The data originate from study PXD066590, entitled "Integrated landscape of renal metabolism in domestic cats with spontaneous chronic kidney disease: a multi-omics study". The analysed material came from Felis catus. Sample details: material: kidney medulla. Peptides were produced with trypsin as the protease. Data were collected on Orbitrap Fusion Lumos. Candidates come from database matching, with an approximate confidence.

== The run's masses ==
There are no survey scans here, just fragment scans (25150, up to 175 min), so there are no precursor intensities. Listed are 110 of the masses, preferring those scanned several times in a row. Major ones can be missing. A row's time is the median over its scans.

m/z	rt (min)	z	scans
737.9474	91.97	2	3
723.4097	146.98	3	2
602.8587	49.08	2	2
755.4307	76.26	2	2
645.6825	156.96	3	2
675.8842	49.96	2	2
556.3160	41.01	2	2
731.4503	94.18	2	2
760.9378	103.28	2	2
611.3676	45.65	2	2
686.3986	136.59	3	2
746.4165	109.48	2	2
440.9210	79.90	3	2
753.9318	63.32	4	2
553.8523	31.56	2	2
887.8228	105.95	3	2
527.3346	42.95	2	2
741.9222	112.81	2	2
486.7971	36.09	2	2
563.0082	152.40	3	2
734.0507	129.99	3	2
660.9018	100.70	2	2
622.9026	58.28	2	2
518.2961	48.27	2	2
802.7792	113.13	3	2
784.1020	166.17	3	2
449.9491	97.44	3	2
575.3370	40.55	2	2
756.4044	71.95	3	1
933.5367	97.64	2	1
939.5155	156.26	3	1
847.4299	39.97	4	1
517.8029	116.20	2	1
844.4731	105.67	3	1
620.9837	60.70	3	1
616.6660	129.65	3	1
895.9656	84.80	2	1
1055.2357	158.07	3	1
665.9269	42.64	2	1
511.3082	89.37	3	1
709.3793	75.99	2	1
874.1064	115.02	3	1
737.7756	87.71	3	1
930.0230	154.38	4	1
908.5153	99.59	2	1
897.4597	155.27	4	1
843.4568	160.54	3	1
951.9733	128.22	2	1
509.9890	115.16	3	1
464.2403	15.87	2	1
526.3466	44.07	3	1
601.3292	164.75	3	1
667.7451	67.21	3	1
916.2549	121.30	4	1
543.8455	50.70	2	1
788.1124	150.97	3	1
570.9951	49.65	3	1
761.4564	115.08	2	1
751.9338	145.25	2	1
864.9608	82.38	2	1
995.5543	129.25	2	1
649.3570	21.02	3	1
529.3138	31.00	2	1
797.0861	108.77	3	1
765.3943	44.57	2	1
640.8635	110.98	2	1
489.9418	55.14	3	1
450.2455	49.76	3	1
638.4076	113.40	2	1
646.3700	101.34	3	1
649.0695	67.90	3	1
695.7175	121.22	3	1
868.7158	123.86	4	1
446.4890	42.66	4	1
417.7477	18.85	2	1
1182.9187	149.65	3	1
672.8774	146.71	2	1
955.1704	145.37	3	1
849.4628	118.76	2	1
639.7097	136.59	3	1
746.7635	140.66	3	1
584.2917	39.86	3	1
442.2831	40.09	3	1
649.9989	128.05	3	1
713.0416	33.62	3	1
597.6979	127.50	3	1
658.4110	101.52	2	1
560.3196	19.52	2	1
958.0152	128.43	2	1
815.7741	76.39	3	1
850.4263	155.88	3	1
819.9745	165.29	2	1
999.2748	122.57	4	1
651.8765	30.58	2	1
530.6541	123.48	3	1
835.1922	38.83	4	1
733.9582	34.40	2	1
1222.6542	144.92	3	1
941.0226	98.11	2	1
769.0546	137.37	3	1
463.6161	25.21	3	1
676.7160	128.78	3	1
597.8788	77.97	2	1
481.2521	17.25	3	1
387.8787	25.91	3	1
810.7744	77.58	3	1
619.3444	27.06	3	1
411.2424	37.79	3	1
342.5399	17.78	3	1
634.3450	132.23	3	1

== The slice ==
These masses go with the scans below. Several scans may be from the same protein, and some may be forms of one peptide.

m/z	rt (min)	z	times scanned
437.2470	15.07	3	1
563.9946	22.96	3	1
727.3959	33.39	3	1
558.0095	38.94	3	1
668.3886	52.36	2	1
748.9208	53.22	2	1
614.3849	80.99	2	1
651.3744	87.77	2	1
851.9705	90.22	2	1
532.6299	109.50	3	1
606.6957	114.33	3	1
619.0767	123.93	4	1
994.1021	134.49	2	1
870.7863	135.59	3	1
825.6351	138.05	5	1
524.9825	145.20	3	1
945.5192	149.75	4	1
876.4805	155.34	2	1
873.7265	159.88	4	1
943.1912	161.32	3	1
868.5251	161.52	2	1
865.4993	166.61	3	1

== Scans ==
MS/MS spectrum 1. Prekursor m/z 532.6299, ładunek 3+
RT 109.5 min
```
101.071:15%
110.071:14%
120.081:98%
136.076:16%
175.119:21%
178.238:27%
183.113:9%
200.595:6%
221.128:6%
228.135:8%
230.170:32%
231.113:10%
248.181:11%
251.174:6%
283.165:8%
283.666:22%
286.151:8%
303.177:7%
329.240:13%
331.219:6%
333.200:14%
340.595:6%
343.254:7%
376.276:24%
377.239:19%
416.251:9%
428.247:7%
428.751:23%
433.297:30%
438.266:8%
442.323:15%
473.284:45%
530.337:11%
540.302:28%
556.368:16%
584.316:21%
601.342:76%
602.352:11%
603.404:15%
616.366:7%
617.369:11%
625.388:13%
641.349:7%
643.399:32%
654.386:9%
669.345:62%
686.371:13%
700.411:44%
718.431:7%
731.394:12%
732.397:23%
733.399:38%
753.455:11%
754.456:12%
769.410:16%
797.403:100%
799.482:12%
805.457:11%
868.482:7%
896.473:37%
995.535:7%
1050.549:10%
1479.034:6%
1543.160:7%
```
Assigned peaks:
mz,ion
175.119,y1 +R
303.177,y2 +Q
473.284,y4 +GI
601.342,y5 +Q
700.411,y6 +V
799.482,y7 +V
377.239,b1 +(+229.16)-F
540.302,b2 +Y
669.345,b3 +E
797.403,b4 +Q
896.473,b5 +V
995.535,b6 +V
286.151,y2-NH3
584.316,y5-NH3
641.349,a3
769.410,a4
868.482,a5
228.135,int. QV
101.071,imm(Q)
120.081,imm(F)
136.076,imm(Y)
230.170,whole tag
Rank 1: (+229.16)-FYEQVVQGIQR
Confidence: 99%

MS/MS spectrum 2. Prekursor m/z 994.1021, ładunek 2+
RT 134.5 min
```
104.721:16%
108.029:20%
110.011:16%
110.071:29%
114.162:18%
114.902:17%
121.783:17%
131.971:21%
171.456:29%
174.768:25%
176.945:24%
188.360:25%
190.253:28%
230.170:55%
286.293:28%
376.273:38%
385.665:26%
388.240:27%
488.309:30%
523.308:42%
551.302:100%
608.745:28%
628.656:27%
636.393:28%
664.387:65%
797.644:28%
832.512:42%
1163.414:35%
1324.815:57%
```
Assigned peaks:
mz,ion
376.273,y1 +K(+229.16)
832.512,y5
388.240,b2 +(+229.16)-GT
551.302,b3 +Y
664.387,b4 +I
523.308,a3
636.393,a4
230.170,whole tag
Rank 1: (+229.16)-GTYIPVPVVSQLQK(+229.16)
Confidence: 90%

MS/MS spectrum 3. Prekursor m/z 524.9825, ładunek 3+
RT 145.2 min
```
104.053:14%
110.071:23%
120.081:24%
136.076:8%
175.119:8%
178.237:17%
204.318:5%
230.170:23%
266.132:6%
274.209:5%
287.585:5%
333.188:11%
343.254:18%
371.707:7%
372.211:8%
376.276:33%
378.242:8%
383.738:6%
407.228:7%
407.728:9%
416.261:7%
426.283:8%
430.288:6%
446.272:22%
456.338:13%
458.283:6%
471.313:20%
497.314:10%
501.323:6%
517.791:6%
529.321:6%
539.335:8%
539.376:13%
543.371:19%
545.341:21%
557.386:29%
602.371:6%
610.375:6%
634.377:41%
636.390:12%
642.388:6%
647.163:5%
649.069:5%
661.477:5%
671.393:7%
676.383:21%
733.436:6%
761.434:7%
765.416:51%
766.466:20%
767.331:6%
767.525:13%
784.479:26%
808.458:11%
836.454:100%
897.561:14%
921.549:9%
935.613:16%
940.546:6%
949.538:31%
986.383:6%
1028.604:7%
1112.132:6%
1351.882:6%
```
Assigned peaks:
mz,ion
175.119,y1 +R
333.188,y3 +SA
446.272,y4 +L
545.341,y5 +V
676.383,y6 +M
343.254,b1 +(+229.16)-L
456.338,b2 +L
543.371,b3 +S
784.479,b6 +PGS
897.561,b7 +L
1028.604,b8 +M
766.466,b6-H2O
104.053,imm(M)
230.170,whole tag
Rank 1: (+229.16)-LLSPGSLMVLSAR
Confidence: 99%

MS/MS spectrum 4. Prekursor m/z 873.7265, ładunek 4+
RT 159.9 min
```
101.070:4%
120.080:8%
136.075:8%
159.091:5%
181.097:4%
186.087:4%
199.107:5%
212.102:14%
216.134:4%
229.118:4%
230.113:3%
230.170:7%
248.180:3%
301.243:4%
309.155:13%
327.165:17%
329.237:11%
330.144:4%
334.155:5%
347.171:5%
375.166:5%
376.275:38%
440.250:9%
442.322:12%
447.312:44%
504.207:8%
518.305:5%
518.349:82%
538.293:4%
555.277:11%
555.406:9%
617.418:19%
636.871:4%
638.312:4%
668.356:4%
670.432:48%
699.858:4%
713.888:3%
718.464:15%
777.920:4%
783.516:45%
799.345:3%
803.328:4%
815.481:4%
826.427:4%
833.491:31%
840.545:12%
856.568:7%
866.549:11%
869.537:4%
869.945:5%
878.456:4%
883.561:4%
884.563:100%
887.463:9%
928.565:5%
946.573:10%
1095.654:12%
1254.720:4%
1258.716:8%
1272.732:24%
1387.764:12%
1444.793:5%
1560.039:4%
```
Assigned peaks:
mz,ion
376.275,y1 +K(+229.16)
447.312,y2 +A
518.349,y3 +A
617.418,y4 +V
718.464,y5 +T
833.491,y6 +D
946.573,y7 +I
1272.732,y10 +PTQ
636.871,y10^2+
329.237,b1 +(+229.16)-V
442.322,b2 +I
555.406,b3 +L
670.432,b4 +D
783.516,b5 +L
884.563,b6 +T
1095.654,b8 +PN
1258.716,b9 +Y
1387.764,b10 +E
1444.793,b11 +G
815.481,y6-H2O
928.565,y7-H2O
1254.720,y10-H2O
866.549,b6-H2O
301.243,a1
856.568,a6
181.097,int. TP-H2O
186.087,int. GQ
199.107,int. TP
212.102,int. PN
229.118,int. LD
230.113,int. TQ
309.155,int. PTQ-H2O
327.165,int. PTQ
334.155,int. WF
375.166,int. PNY
440.250,int. LPTQ
504.207,int. PNYE
555.277,int. PTQID
101.070,imm(Q)
120.080,imm(F)
136.075,imm(Y)
159.091,imm(W)
230.170,whole tag
Rank 1: (+229.16)-VILDLTPNYEGQNSWFLPTQIDTVAAK(+229.16)
Confidence: 99%

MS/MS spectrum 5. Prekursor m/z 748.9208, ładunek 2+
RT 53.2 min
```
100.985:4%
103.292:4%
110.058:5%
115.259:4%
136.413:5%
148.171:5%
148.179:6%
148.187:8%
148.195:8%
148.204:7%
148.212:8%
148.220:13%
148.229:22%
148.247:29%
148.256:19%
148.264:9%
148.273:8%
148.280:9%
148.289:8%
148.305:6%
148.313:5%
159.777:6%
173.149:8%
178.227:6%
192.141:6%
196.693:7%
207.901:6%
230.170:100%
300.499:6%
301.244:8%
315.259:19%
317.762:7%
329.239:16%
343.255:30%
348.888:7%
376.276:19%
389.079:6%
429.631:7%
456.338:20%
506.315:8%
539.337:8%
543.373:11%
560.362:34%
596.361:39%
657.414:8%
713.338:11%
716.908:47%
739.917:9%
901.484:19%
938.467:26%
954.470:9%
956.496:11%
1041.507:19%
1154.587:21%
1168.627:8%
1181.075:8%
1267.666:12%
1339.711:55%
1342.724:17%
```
Assigned peaks:
mz,ion
376.276,y1 +K(+229.16)
539.337,y2 +Y
596.361,y3 +G
954.470,y6 +NED
1041.507,y7 +S
1154.587,y8 +I
343.255,b1 +(+229.16)-I
456.338,b2 +I
543.373,b3 +S
657.414,b4 +N
901.484,b6 +ED
315.259,a1
739.917,precursor-H2O^2+
230.170,whole tag
Rank 1: (+229.16)-IISNEDGYK(+229.16)
Confidence: 99%

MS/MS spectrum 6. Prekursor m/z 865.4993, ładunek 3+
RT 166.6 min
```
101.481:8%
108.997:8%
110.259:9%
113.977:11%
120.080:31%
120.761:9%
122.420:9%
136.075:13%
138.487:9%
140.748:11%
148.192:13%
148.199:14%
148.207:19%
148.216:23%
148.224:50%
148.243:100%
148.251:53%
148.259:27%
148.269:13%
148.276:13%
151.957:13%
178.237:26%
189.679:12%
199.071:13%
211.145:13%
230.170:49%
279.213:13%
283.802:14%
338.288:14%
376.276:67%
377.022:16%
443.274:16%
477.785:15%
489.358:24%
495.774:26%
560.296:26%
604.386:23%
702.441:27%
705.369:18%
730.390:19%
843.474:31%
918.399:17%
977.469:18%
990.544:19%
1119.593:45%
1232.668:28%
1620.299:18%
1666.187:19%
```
Assigned peaks:
mz,ion
376.276,y1 +K(+229.16)
489.358,y2 +I
604.386,y3 +D
730.390,b5
843.474,b6 +L
990.544,b7 +F
1119.593,b8 +E
1232.668,b9 +L
120.080,imm(F)
136.075,imm(Y)
230.170,whole tag
Rank 1: (+229.16)-VDQGTLFELILAANYLDIK(+229.16)
Confidence: 90%

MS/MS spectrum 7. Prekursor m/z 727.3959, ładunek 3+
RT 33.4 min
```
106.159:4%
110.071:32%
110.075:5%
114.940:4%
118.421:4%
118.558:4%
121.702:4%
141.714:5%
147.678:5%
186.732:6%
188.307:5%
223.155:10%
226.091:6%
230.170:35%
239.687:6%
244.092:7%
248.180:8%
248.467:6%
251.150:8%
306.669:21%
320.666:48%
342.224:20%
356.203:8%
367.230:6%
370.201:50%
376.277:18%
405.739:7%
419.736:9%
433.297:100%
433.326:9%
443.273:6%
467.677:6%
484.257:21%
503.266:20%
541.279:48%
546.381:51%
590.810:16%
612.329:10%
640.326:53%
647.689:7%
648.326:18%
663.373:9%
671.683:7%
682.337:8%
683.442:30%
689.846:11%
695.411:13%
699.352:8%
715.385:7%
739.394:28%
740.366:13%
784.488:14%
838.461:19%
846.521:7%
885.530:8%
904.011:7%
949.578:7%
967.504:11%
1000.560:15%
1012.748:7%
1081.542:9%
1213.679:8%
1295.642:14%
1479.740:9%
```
Assigned peaks:
mz,ion
376.277,y1 +K(+229.16)
433.297,y2 +G
546.381,y3 +I
683.442,y4 +H
342.224,y4^2+
784.488,y5 +T
885.530,y6 +T
443.273,y6^2+
1000.560,y7 +D
1213.679,y9 +NV
503.266,b3 +(+229.16)-DGT
640.326,b4 +H
320.666,b4^2+
739.394,b5 +V
370.201,b5^2+
838.461,b6 +V
419.736,b6^2+
967.504,b7 +E
484.257,b7^2+
1081.542,b8 +N
541.279,b8^2+
590.810,b9^2+ +V
1295.642,b10 +D
648.326,b10^2+
689.846,b11-H2O^2+
1479.740,b12-H2O
740.366,b12-H2O^2+
612.329,a4
223.155,int. HI-CO
244.092,int. EN
251.150,int. HI
110.071,imm(H)
230.170,whole tag
Rank 1: (+229.16)-DGTHVVENVDTTHIGK(+229.16)
Confidence: 99%

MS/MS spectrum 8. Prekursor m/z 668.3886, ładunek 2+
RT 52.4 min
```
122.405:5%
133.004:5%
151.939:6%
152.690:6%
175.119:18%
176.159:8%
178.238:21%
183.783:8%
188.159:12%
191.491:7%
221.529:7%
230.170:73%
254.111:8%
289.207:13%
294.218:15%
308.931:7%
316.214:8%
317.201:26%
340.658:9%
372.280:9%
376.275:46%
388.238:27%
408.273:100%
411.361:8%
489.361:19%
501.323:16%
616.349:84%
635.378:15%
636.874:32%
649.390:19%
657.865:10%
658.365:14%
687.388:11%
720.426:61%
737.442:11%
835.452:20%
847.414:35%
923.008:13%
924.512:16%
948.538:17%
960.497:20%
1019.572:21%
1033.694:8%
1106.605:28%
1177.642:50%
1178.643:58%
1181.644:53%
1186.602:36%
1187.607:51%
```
Assigned peaks:
mz,ion
376.275,y1 +K(+229.16)
489.361,y2 +I
649.390,y3 +C(+57.02)
720.426,y4 +A
835.452,y5 +D
948.538,y6 +L
1019.572,y7 +A
317.201,b1 +(+229.16)-S
388.238,b2 +A
501.323,b3 +L
616.349,b4 +D
687.388,b5 +A
847.414,b6 +C(+57.02)
960.497,b7 +I
289.207,a1
230.170,whole tag
Rank 1: (+229.16)-SALDAC(+57.02)IK(+229.16)
Confidence: 99%

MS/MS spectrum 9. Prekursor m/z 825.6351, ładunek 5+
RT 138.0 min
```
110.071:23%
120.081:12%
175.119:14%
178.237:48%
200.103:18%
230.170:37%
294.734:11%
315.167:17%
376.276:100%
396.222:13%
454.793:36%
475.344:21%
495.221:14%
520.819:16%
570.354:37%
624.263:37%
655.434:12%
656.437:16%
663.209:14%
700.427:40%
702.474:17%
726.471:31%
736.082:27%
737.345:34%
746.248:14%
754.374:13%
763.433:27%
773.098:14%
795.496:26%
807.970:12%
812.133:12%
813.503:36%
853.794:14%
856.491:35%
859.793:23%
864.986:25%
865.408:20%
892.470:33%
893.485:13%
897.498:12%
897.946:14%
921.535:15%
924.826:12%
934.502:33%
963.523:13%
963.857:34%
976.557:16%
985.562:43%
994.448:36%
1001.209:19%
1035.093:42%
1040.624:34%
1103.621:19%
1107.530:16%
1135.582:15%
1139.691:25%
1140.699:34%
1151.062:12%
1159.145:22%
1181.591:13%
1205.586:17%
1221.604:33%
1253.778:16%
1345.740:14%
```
Assigned peaks:
mz,ion
175.119,y1 +R
856.491,y8
700.427,y11^2+ +VSK(+229.16)
864.986,y14^2+ +DVD
921.535,y15^2+ +I
985.562,y16^2+ +Q
1035.093,y17^2+ +V
1103.621,y18^2+ +H
736.082,y18^3+
859.793,y21^3+ +QDQ
1345.740,y22^2+ +I
897.498,y22^3+
963.857,y24^3+ +AQ
495.221,b4
624.263,b5 +E
737.345,b6 +I
865.408,b7 +Q
994.448,b8 +E
1107.530,b9 +L
976.557,y16-H2O^2+
1159.145,y19-NH3^2+
110.071,imm(H)
230.170,whole tag
Rank 1: LHDEEIQELQAQIQDQHVQIDVDVSK(+229.16)PDLTAALR
Confidence: 99%

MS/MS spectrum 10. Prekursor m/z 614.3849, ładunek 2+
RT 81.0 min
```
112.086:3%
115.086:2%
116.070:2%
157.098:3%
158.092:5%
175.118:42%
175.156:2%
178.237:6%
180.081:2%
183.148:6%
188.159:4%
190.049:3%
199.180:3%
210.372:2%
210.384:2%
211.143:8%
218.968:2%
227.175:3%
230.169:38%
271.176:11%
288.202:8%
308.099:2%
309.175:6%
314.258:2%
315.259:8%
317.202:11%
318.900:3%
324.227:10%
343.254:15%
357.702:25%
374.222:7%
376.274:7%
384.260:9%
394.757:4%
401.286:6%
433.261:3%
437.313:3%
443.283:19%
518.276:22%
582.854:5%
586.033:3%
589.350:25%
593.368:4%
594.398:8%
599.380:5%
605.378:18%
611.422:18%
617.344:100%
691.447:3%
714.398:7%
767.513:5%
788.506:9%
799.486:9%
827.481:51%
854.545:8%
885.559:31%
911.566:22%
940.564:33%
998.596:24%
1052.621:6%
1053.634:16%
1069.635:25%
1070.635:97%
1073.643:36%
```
Assigned peaks:
mz,ion
175.118,y1 +R
288.202,y2 +L
401.286,y3 +L
611.422,y5 +PI
767.513,y7 +GV
384.260,y7^2+
854.545,y8 +S
911.566,y9 +G
317.202,b1 +(+229.16)-S
374.222,b2 +G
518.276,b4 +SG
617.344,b5 +V
714.398,b6 +P
827.481,b7 +I
940.564,b8 +L
158.092,y1-NH3
271.176,y2-NH3
594.398,y5-NH3
433.261,a3
589.350,a5
799.486,a7
605.378,precursor-H2O^2+
157.098,int. GV
183.148,int. PI-CO
199.180,int. IL-CO
211.143,int. PI
227.175,int. IL
324.227,int. PIL
437.313,int. PILL
112.086,imm(R-NH3)
230.169,whole tag
Rank 1: (+229.16)-SGSGVPILLR
Confidence: 99%

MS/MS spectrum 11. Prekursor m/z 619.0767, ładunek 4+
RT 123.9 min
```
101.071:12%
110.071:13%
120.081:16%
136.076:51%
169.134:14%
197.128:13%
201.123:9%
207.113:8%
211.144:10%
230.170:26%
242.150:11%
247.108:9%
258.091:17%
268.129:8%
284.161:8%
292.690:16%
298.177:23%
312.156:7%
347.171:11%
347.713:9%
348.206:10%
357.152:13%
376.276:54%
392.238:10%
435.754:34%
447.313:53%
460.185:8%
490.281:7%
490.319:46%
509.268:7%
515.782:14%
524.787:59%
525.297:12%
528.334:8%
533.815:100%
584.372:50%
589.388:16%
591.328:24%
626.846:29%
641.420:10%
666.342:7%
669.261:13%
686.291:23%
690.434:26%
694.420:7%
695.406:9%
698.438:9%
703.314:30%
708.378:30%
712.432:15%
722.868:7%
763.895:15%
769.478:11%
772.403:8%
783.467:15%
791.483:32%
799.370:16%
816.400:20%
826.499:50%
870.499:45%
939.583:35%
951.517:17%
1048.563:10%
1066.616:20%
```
Assigned peaks:
mz,ion
376.276,y1 +K(+229.16)
447.313,y2 +A
584.372,y3 +H
292.690,y3^2+
712.432,y4 +Q
694.420,y4-H2O
695.406,y4-NH3
348.206,y4-NH3^2+
101.071,imm(Q)
110.071,imm(H)
120.081,imm(F)
136.076,imm(Y)
230.170,whole tag
Rank 1: (+229.16)-M(+15.99)FTRLVC(+57.02)ISDYEQHAK(+229.16) via the M+1 peak
Confidence: 85%
Other possibilities: another sequence or form, probability 15%

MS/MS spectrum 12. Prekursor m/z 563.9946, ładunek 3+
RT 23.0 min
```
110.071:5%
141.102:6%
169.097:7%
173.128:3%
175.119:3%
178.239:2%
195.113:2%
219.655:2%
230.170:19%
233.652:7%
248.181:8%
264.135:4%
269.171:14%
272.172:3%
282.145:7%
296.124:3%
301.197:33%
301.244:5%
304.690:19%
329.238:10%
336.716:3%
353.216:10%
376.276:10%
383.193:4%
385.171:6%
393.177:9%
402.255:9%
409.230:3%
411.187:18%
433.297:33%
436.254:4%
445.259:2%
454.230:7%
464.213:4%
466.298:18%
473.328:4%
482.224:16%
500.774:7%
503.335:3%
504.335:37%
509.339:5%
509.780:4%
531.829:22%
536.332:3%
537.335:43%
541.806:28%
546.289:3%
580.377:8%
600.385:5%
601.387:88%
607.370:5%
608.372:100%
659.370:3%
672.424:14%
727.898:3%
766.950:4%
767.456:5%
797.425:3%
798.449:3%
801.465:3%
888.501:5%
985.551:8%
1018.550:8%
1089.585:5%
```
Assigned peaks:
mz,ion
376.276,y1 +K(+229.16)
433.297,y2 +G
504.335,y3 +A
601.387,y4 +P
301.197,y4^2+
672.424,y5 +A
336.716,y5^2+
801.465,y6 +E
888.501,y7 +S
985.551,y8 +P
541.806,y9^2+ +P
329.238,b1 +(+229.16)-V
466.298,b2 +H
233.652,b2^2+
537.335,b3 +A
269.171,b3^2+
608.372,b4 +A
304.690,b4^2+
353.216,b5^2+ +P
445.259,b7^2+ +PS
1018.550,b8 +E
509.780,b8^2+
1089.585,b9 +A
436.254,b7-H2O^2+
500.774,b8-H2O^2+
301.244,a1
509.339,a3
580.377,a4
141.102,int. AP-CO
169.097,int. AP
195.113,int. PP
264.135,int. PPS-H2O
282.145,int. PPS
385.171,int. PSEA
411.187,int. PPSE
482.224,int. PPSEA
110.071,imm(H)
230.170,whole tag
Rank 1: (+229.16)-VHAAPPSEAPAGK(+229.16)
Confidence: 99%

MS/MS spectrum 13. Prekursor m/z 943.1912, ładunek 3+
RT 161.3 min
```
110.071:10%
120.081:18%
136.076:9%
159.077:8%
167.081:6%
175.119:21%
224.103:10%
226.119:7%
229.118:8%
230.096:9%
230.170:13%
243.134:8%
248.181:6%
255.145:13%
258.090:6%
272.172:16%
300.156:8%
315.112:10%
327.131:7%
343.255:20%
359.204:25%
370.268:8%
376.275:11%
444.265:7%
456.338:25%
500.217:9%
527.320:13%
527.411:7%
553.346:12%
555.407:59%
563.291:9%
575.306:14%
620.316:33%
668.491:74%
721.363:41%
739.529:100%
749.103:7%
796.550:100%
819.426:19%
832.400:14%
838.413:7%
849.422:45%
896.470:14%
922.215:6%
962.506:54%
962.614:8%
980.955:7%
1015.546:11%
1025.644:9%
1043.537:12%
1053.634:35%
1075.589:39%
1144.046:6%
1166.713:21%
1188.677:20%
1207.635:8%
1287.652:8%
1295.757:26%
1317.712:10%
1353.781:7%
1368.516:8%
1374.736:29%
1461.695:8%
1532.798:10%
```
Assigned peaks:
mz,ion
175.119,y1 +R
272.172,y2 +P
359.204,y3 +S
563.291,y5 +GF
620.316,y6 +G
721.363,y7 +T
849.422,y8 +Q
962.506,y9 +L
1075.589,y10 +L
1188.677,y11 +L
1317.712,y12 +E
1374.736,y13 +G
1532.798,y15 +GT
343.255,b1 +(+229.16)-L
456.338,b2 +L
555.407,b3 +V
668.491,b4 +L
739.529,b5 +A
796.550,b6 +G
1053.634,b8 +PC(+57.02)
1166.713,b9 +L
1295.757,b10 +E
255.145,y2-NH3
832.400,y8-NH3
527.411,a3
1025.644,a8
159.077,int. GT
226.119,int. AGP
230.096,int. PC(+57.02)-CO
243.134,int. LE
258.090,int. PC(+57.02)
300.156,int. LEG
315.112,int. GPC(+57.02)
500.217,int. PC(+57.02)LE
120.081,imm(F)
230.170,whole tag
Rank 1: (+229.16)-LLVLAGPC(+57.02)LEGTGELLLQTGGFSPR
Confidence: 99%

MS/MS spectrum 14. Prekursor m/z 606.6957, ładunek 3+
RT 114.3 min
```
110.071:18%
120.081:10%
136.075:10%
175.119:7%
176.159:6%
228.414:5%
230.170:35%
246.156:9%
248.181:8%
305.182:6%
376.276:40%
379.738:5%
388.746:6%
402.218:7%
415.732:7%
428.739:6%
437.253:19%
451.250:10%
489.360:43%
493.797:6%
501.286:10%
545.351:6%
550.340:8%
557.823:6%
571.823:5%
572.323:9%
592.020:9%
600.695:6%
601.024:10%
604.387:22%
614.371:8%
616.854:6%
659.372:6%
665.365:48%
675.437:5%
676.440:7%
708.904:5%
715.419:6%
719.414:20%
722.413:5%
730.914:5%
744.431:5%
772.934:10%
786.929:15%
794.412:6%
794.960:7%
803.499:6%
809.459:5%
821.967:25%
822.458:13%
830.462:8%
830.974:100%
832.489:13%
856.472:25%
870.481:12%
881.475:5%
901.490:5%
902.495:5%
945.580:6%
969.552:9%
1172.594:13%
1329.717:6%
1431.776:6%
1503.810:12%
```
Assigned peaks:
mz,ion
376.276,y1 +K(+229.16)
489.360,y2 +L
604.387,y3 +D
719.414,y4 +D
832.489,y5 +I
945.580,y6 +L
744.431,y11^2+
545.351,b3 +(+229.16)-TTI
379.738,b5^2+ +GR
437.253,b6^2+ +D
493.797,b7^2+ +L
550.340,b8^2+ +I
1329.717,b10 +DD
665.365,b10^2+
856.472,b6-NH3
428.739,b6-NH3^2+
969.552,b7-NH3
600.695,precursor-H2O^3+
601.024,precursor-NH3^3+
230.170,whole tag
Rank 1: (+229.16)-TTIGRDLIDDLK(+229.16)
Confidence: 99%

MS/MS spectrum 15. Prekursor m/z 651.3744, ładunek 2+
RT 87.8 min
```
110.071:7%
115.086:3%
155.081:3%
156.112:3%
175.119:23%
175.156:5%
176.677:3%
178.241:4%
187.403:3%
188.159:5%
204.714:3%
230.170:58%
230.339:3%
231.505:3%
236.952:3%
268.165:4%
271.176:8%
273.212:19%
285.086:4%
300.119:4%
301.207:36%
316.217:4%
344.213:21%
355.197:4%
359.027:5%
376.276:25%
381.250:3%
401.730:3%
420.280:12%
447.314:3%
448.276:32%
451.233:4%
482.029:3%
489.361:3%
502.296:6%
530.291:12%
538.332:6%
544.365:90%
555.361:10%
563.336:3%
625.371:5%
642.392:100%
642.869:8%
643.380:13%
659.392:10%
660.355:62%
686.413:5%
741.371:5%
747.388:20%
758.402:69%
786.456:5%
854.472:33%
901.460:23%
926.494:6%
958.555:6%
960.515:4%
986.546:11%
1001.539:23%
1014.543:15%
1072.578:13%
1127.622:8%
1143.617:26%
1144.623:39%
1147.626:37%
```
Assigned peaks:
mz,ion
175.119,y1 +R
555.361,y5
642.392,y6 +S
854.472,y8 +PD
1001.539,y9 +F
301.207,b1 +(+229.16)-A
448.276,b2 +F
660.355,b4 +PD
747.388,b5 +S
901.460,b7 +PG
1014.543,b8 +L
1127.622,b9 +I
271.176,y2-NH3
538.332,y5-NH3
625.371,y6-NH3
273.212,a1
420.280,a2
986.546,a8
155.081,int. PG
268.165,int. PGL
300.119,int. PDS
355.197,int. SPGL
381.250,int. PGLI
230.170,whole tag
Rank 1: (+229.16)-AFPDSPGLIR
Confidence: 99%
Looks chimeric with: (+229.16)-NWLDPAK(+229.16)/2 at m/z 651.39, with y1 376.276, y2 447.314, b2 530.291, y3 544.365, b3 643.380, y4 659.392, b4 758.402, b6 926.494, y6 958.555

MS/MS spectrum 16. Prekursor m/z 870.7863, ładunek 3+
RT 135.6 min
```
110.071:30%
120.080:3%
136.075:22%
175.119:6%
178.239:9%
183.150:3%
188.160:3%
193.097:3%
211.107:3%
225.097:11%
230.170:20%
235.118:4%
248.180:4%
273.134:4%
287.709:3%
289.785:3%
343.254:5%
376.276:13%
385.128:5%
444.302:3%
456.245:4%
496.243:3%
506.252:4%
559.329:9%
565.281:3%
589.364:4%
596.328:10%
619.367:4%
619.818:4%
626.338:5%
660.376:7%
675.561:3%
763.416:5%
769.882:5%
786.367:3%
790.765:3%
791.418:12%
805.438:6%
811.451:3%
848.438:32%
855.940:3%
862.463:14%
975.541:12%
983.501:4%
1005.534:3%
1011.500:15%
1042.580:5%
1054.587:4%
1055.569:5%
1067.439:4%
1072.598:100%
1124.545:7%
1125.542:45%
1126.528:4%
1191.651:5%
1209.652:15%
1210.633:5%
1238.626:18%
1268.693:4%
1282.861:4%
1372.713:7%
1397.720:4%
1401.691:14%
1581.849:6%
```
Assigned peaks:
mz,ion
175.119,y1 +R
589.364,y5
805.438,y7 +SE
862.463,y8 +G
975.541,y9 +L
1072.598,y10 +P
1209.652,y11 +H
1372.713,y12 +Y
444.302,b2 +(+229.16)-TL
559.329,b3 +D
660.376,b4 +T
791.418,b5 +M
848.438,b6 +G
1011.500,b7 +Y
1125.542,b8 +N
1238.626,b9 +L
1401.691,b10 +Y
769.882,b11^2+ +H
1054.587,y10-H2O
1055.569,y10-NH3
1191.651,y11-H2O
596.328,y11-H2O^2+
1581.849,y14-H2O
763.416,a5
983.501,a7
1210.633,a9
235.118,int. HP
110.071,imm(H)
136.075,imm(Y)
230.170,whole tag
Rank 1: (+229.16)-TLDTMGYNLYHPLGSELTSIR
Confidence: 98%

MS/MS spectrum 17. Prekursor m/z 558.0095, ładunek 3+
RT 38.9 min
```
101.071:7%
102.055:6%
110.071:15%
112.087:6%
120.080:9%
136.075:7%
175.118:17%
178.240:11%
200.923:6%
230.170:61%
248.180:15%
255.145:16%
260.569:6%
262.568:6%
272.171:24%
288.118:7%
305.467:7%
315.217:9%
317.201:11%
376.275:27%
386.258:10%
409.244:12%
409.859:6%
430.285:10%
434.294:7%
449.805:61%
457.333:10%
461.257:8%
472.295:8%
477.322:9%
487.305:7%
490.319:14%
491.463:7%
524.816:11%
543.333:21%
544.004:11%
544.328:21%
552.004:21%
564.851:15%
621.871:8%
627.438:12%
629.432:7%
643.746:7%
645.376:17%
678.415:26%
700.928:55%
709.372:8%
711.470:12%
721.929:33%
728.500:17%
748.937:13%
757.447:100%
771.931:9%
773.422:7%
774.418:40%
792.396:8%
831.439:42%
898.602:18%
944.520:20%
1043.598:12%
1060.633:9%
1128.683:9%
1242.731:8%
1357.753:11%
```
Assigned peaks:
mz,ion
175.118,y1 +R
272.171,y2 +P
629.432,y3 +K(+229.16)
315.217,y3^2+
728.500,y4 +V
898.602,y6 +GI
449.805,y6^2+
1128.683,y8 +TE
564.851,y8^2+
1242.731,y9 +N
621.871,y9^2+
678.415,y10^2+ +L
317.201,b1 +(+229.16)-S
430.285,b2 +L
544.328,b3 +N
645.376,b4 +T
774.418,b5 +E
831.439,b6 +G
944.520,b7 +I
1043.598,b8 +V
700.928,b9^2+ +K(+229.16)
255.145,y2-NH3
711.470,y4-NH3
552.004,precursor-H2O^3+
288.118,int. TEG
457.333,int. VK(+229.16)
627.438,int. GIVK(+229.16)
102.055,imm(E)
112.087,imm(R-NH3)
230.170,whole tag
Rank 1: (+229.16)-SLNTEGIVK(+229.16)PR
Confidence: 99%

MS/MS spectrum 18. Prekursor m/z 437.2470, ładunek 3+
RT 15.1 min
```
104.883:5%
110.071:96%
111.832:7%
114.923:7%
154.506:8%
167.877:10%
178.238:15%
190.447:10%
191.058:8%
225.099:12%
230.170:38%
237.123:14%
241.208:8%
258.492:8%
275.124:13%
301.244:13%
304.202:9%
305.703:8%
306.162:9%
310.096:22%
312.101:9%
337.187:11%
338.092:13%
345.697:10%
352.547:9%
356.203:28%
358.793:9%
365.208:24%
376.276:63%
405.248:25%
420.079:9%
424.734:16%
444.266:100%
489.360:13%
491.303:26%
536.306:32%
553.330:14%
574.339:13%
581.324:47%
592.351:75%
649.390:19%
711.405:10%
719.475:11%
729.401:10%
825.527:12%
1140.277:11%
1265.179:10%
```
Assigned peaks:
mz,ion
376.276,y1 +K(+229.16)
491.303,y2 +D
592.351,y3 +T
365.208,y4^2+ +H
444.266,b2 +(+229.16)-VD
581.324,b3 +H
574.339,y3-H2O
711.405,y4-H2O
356.203,y4-H2O^2+
424.734,y5-H2O^2+
301.244,a1
553.330,a3
275.124,int. HH
110.071,imm(H)
230.170,whole tag
Rank 1: (+229.16)-VDHHTDK(+229.16)
Confidence: 99%

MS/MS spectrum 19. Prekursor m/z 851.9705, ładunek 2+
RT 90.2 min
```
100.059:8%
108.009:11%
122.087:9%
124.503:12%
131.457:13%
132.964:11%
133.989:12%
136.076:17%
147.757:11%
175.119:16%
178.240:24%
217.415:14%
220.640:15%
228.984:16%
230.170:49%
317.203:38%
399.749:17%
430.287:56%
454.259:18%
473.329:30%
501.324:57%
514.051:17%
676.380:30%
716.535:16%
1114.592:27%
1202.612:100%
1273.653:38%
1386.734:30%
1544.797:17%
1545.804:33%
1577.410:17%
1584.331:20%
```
Assigned peaks:
mz,ion
175.119,y1 +R
676.380,y6
1202.612,y12
1273.653,y13 +A
1386.734,y14 +L
317.203,b1 +(+229.16)-S
430.287,b2 +L
501.324,b3 +A
1114.592,b10
473.329,a3
230.170,whole tag
Rank 1: (+229.16)-SLAPSGGVESPAVFR
Confidence: 90%

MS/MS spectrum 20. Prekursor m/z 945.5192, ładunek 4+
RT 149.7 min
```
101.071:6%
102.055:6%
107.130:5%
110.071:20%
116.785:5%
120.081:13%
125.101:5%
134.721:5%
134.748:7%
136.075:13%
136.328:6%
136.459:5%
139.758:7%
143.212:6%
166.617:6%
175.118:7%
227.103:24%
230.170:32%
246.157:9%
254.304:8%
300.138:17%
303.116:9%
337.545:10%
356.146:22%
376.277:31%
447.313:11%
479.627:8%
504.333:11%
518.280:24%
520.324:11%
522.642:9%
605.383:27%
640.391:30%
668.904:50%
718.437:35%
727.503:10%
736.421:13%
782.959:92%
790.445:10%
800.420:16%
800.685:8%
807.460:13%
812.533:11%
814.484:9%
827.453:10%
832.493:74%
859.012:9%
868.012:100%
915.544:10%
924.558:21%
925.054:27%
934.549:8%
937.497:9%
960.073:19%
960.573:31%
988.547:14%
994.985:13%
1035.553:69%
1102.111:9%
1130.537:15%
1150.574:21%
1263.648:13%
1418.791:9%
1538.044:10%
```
Assigned peaks:
mz,ion
376.277,y1 +K(+229.16)
504.333,y2 +Q
605.383,y3 +T
736.421,y4 +M
807.460,y5 +A
1035.553,y7 +PM
518.280,y7^2+
1150.574,y8 +D
812.533,b4
640.391,b8^2+
668.904,b9^2+ +G
718.437,b10^2+ +V
782.959,b11^2+ +E
832.493,b12^2+ +V
868.012,b13^2+ +A
924.558,b14^2+ +L
960.073,b15^2+ +A
859.012,b13-H2O^2+
915.544,b14-H2O^2+
227.103,int. PE
300.138,int. PMA
356.146,int. PEE
101.071,imm(Q)
102.055,imm(E)
230.170,whole tag
925.054,b14^2+ iso1
960.573,b15^2+ iso1
Rank 1: (+229.16)-K(+229.16)GPAPELQGVEVALAPEELELDPMAMTQK(+229.16)
Confidence: 99%

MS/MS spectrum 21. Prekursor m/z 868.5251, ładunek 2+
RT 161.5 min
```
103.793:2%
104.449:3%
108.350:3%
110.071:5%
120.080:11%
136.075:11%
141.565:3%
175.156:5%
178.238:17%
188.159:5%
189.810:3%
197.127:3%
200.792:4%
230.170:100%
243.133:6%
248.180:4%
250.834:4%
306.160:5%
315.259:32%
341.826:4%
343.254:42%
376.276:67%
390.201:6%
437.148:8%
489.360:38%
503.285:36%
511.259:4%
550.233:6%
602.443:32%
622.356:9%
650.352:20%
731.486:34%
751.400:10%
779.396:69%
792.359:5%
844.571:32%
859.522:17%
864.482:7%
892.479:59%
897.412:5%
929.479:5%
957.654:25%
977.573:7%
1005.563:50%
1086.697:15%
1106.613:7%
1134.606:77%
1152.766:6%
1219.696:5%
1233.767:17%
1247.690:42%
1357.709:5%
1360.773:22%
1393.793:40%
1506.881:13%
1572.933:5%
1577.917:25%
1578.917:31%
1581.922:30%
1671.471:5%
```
Assigned peaks:
mz,ion
376.276,y1 +K(+229.16)
489.360,y2 +L
602.443,y3 +L
731.486,y4 +E
844.571,y5 +L
957.654,y6 +L
1086.697,y7 +E
1233.767,y8 +F
1393.793,y9 +C(+57.02)
343.254,b1 +(+229.16)-I
503.285,b2 +C(+57.02)
650.352,b3 +F
779.396,b4 +E
892.479,b5 +L
1005.563,b6 +L
1134.606,b7 +E
1247.690,b8 +L
1360.773,b9 +L
315.259,a1
622.356,a3
751.400,a4
864.482,a5
977.573,a6
1106.613,a7
1219.696,a8
859.522,precursor-H2O^2+
243.133,int. EL
390.201,int. FEL
437.148,int. C(+57.02)FE
550.233,int. C(+57.02)FEL
120.080,imm(F)
230.170,whole tag
Rank 1: (+229.16)-IC(+57.02)FELLELLK(+229.16)
Confidence: 99%

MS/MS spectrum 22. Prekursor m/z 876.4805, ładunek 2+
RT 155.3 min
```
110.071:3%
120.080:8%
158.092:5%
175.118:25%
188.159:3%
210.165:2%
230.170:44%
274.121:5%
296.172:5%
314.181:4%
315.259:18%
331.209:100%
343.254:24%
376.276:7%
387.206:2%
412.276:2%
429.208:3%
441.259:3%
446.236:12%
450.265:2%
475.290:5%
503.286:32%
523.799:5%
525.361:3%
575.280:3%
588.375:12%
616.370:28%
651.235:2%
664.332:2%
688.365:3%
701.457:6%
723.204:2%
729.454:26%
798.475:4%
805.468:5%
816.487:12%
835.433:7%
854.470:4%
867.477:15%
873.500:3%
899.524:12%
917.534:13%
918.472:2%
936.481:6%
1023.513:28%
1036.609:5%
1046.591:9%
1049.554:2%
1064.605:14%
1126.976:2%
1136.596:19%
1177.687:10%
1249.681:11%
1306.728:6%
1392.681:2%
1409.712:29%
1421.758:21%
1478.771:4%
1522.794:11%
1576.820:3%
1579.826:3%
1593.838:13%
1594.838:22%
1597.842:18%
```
Assigned peaks:
mz,ion
175.118,y1 +R
331.209,y3 +GV
446.236,y4 +D
575.280,y5 +E
688.365,y6 +L
835.433,y7 +F
936.481,y8 +T
1023.513,y9 +S
1136.596,y10 +I
1249.681,y11 +L
1409.712,y12 +C(+57.02)
343.254,b1 +(+229.16)-L
503.286,b2 +C(+57.02)
616.370,b3 +L
729.454,b4 +I
816.487,b5 +S
917.534,b6 +T
1064.605,b7 +F
1177.687,b8 +L
1306.728,b9 +E
1421.758,b10 +D
1478.771,b11 +G
158.092,y1-NH3
314.181,y3-NH3
429.208,y4-NH3
918.472,y8-H2O
1392.681,y12-NH3
798.475,b5-H2O
899.524,b6-H2O
1046.591,b7-H2O
315.259,a1
475.290,a2
588.375,a3
701.457,a4
1036.609,a7
867.477,precursor-H2O^2+
274.121,int. C(+57.02)L
387.206,int. C(+57.02)LI
120.080,imm(F)
230.170,whole tag
Rank 1: (+229.16)-LC(+57.02)LISTFLEDGVR
Confidence: 99%

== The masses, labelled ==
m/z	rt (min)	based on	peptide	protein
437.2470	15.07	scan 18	(+229.16)-VDHHTDK(+229.16)	F13A1
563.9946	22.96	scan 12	(+229.16)-VHAAPPSEAPAGK(+229.16)	PHPT1
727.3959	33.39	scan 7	(+229.16)-DGTHVVENVDTTHIGK(+229.16)	F13A1
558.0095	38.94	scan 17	(+229.16)-SLNTEGIVK(+229.16)PR	F13A1
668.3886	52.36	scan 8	(+229.16)-SALDAC(+57.02)IK(+229.16)	PLVAP
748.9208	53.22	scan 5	(+229.16)-IISNEDGYK(+229.16)	DPP4
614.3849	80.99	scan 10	(+229.16)-SGSGVPILLR	ETHE1
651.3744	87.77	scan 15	(+229.16)-AFPDSPGLIR	SPR
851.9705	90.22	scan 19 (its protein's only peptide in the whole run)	(+229.16)-SLAPSGGVESPAVFR	KANK2 (rests on one peptide)
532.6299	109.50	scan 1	(+229.16)-FYEQVVQGIQR	PELO
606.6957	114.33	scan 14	(+229.16)-TTIGRDLIDDLK(+229.16)	ANXA5
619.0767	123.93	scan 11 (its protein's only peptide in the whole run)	(+229.16)-M(+15.99)FTRLVC(+57.02)ISDYEQHAK(+229.16) via the M+1 peak	HAO1 (rests on one peptide)
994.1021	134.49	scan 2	(+229.16)-GTYIPVPVVSQLQK(+229.16)	F13A1
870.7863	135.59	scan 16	(+229.16)-TLDTMGYNLYHPLGSELTSIR	PLVAP
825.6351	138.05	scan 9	LHDEEIQELQAQIQDQHVQIDVDVSK(+229.16)PDLTAALR	VIM
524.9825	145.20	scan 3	(+229.16)-LLSPGSLMVLSAR	SPR
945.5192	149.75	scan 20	(+229.16)-K(+229.16)GPAPELQGVEVALAPEELELDPMAMTQK(+229.16)	SF3B2
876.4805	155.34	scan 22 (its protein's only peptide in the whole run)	(+229.16)-LC(+57.02)LISTFLEDGVR	SURF4 (rests on one peptide)
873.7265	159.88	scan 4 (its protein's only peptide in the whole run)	(+229.16)-VILDLTPNYEGQNSWFLPTQIDTVAAK(+229.16)	SLC3A2 (rests on one peptide)
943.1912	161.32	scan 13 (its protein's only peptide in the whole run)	(+229.16)-LLVLAGPC(+57.02)LEGTGELLLQTGGFSPR	MAP1S (rests on one peptide)
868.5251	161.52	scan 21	(+229.16)-IC(+57.02)FELLELLK(+229.16)	SF3B1
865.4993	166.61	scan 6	(+229.16)-VDQGTLFELILAANYLDIK(+229.16)	SKP1

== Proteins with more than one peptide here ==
- Scans 2, 7, 17 and 18: 4 peptides of Transglutaminase-like domain-containing protein (F13A1, A0ABI7ZRT8). These scans cover residues 63-69, 115-128, 448-463 and 506-516 of its 732 residues.
- Scans 3 and 15: 2 peptides of Sepiapterin reductase (SPR, A0ABI7XKL8). These scans cover residues 36-48 and 147-156 of its 267 residues.
- Scans 8 and 16: 2 peptides of Plasmalemma vesicle associated protein (PLVAP, A0ABI8A7S7). These scans cover residues 248-268 and 383-390 of its 481 residues.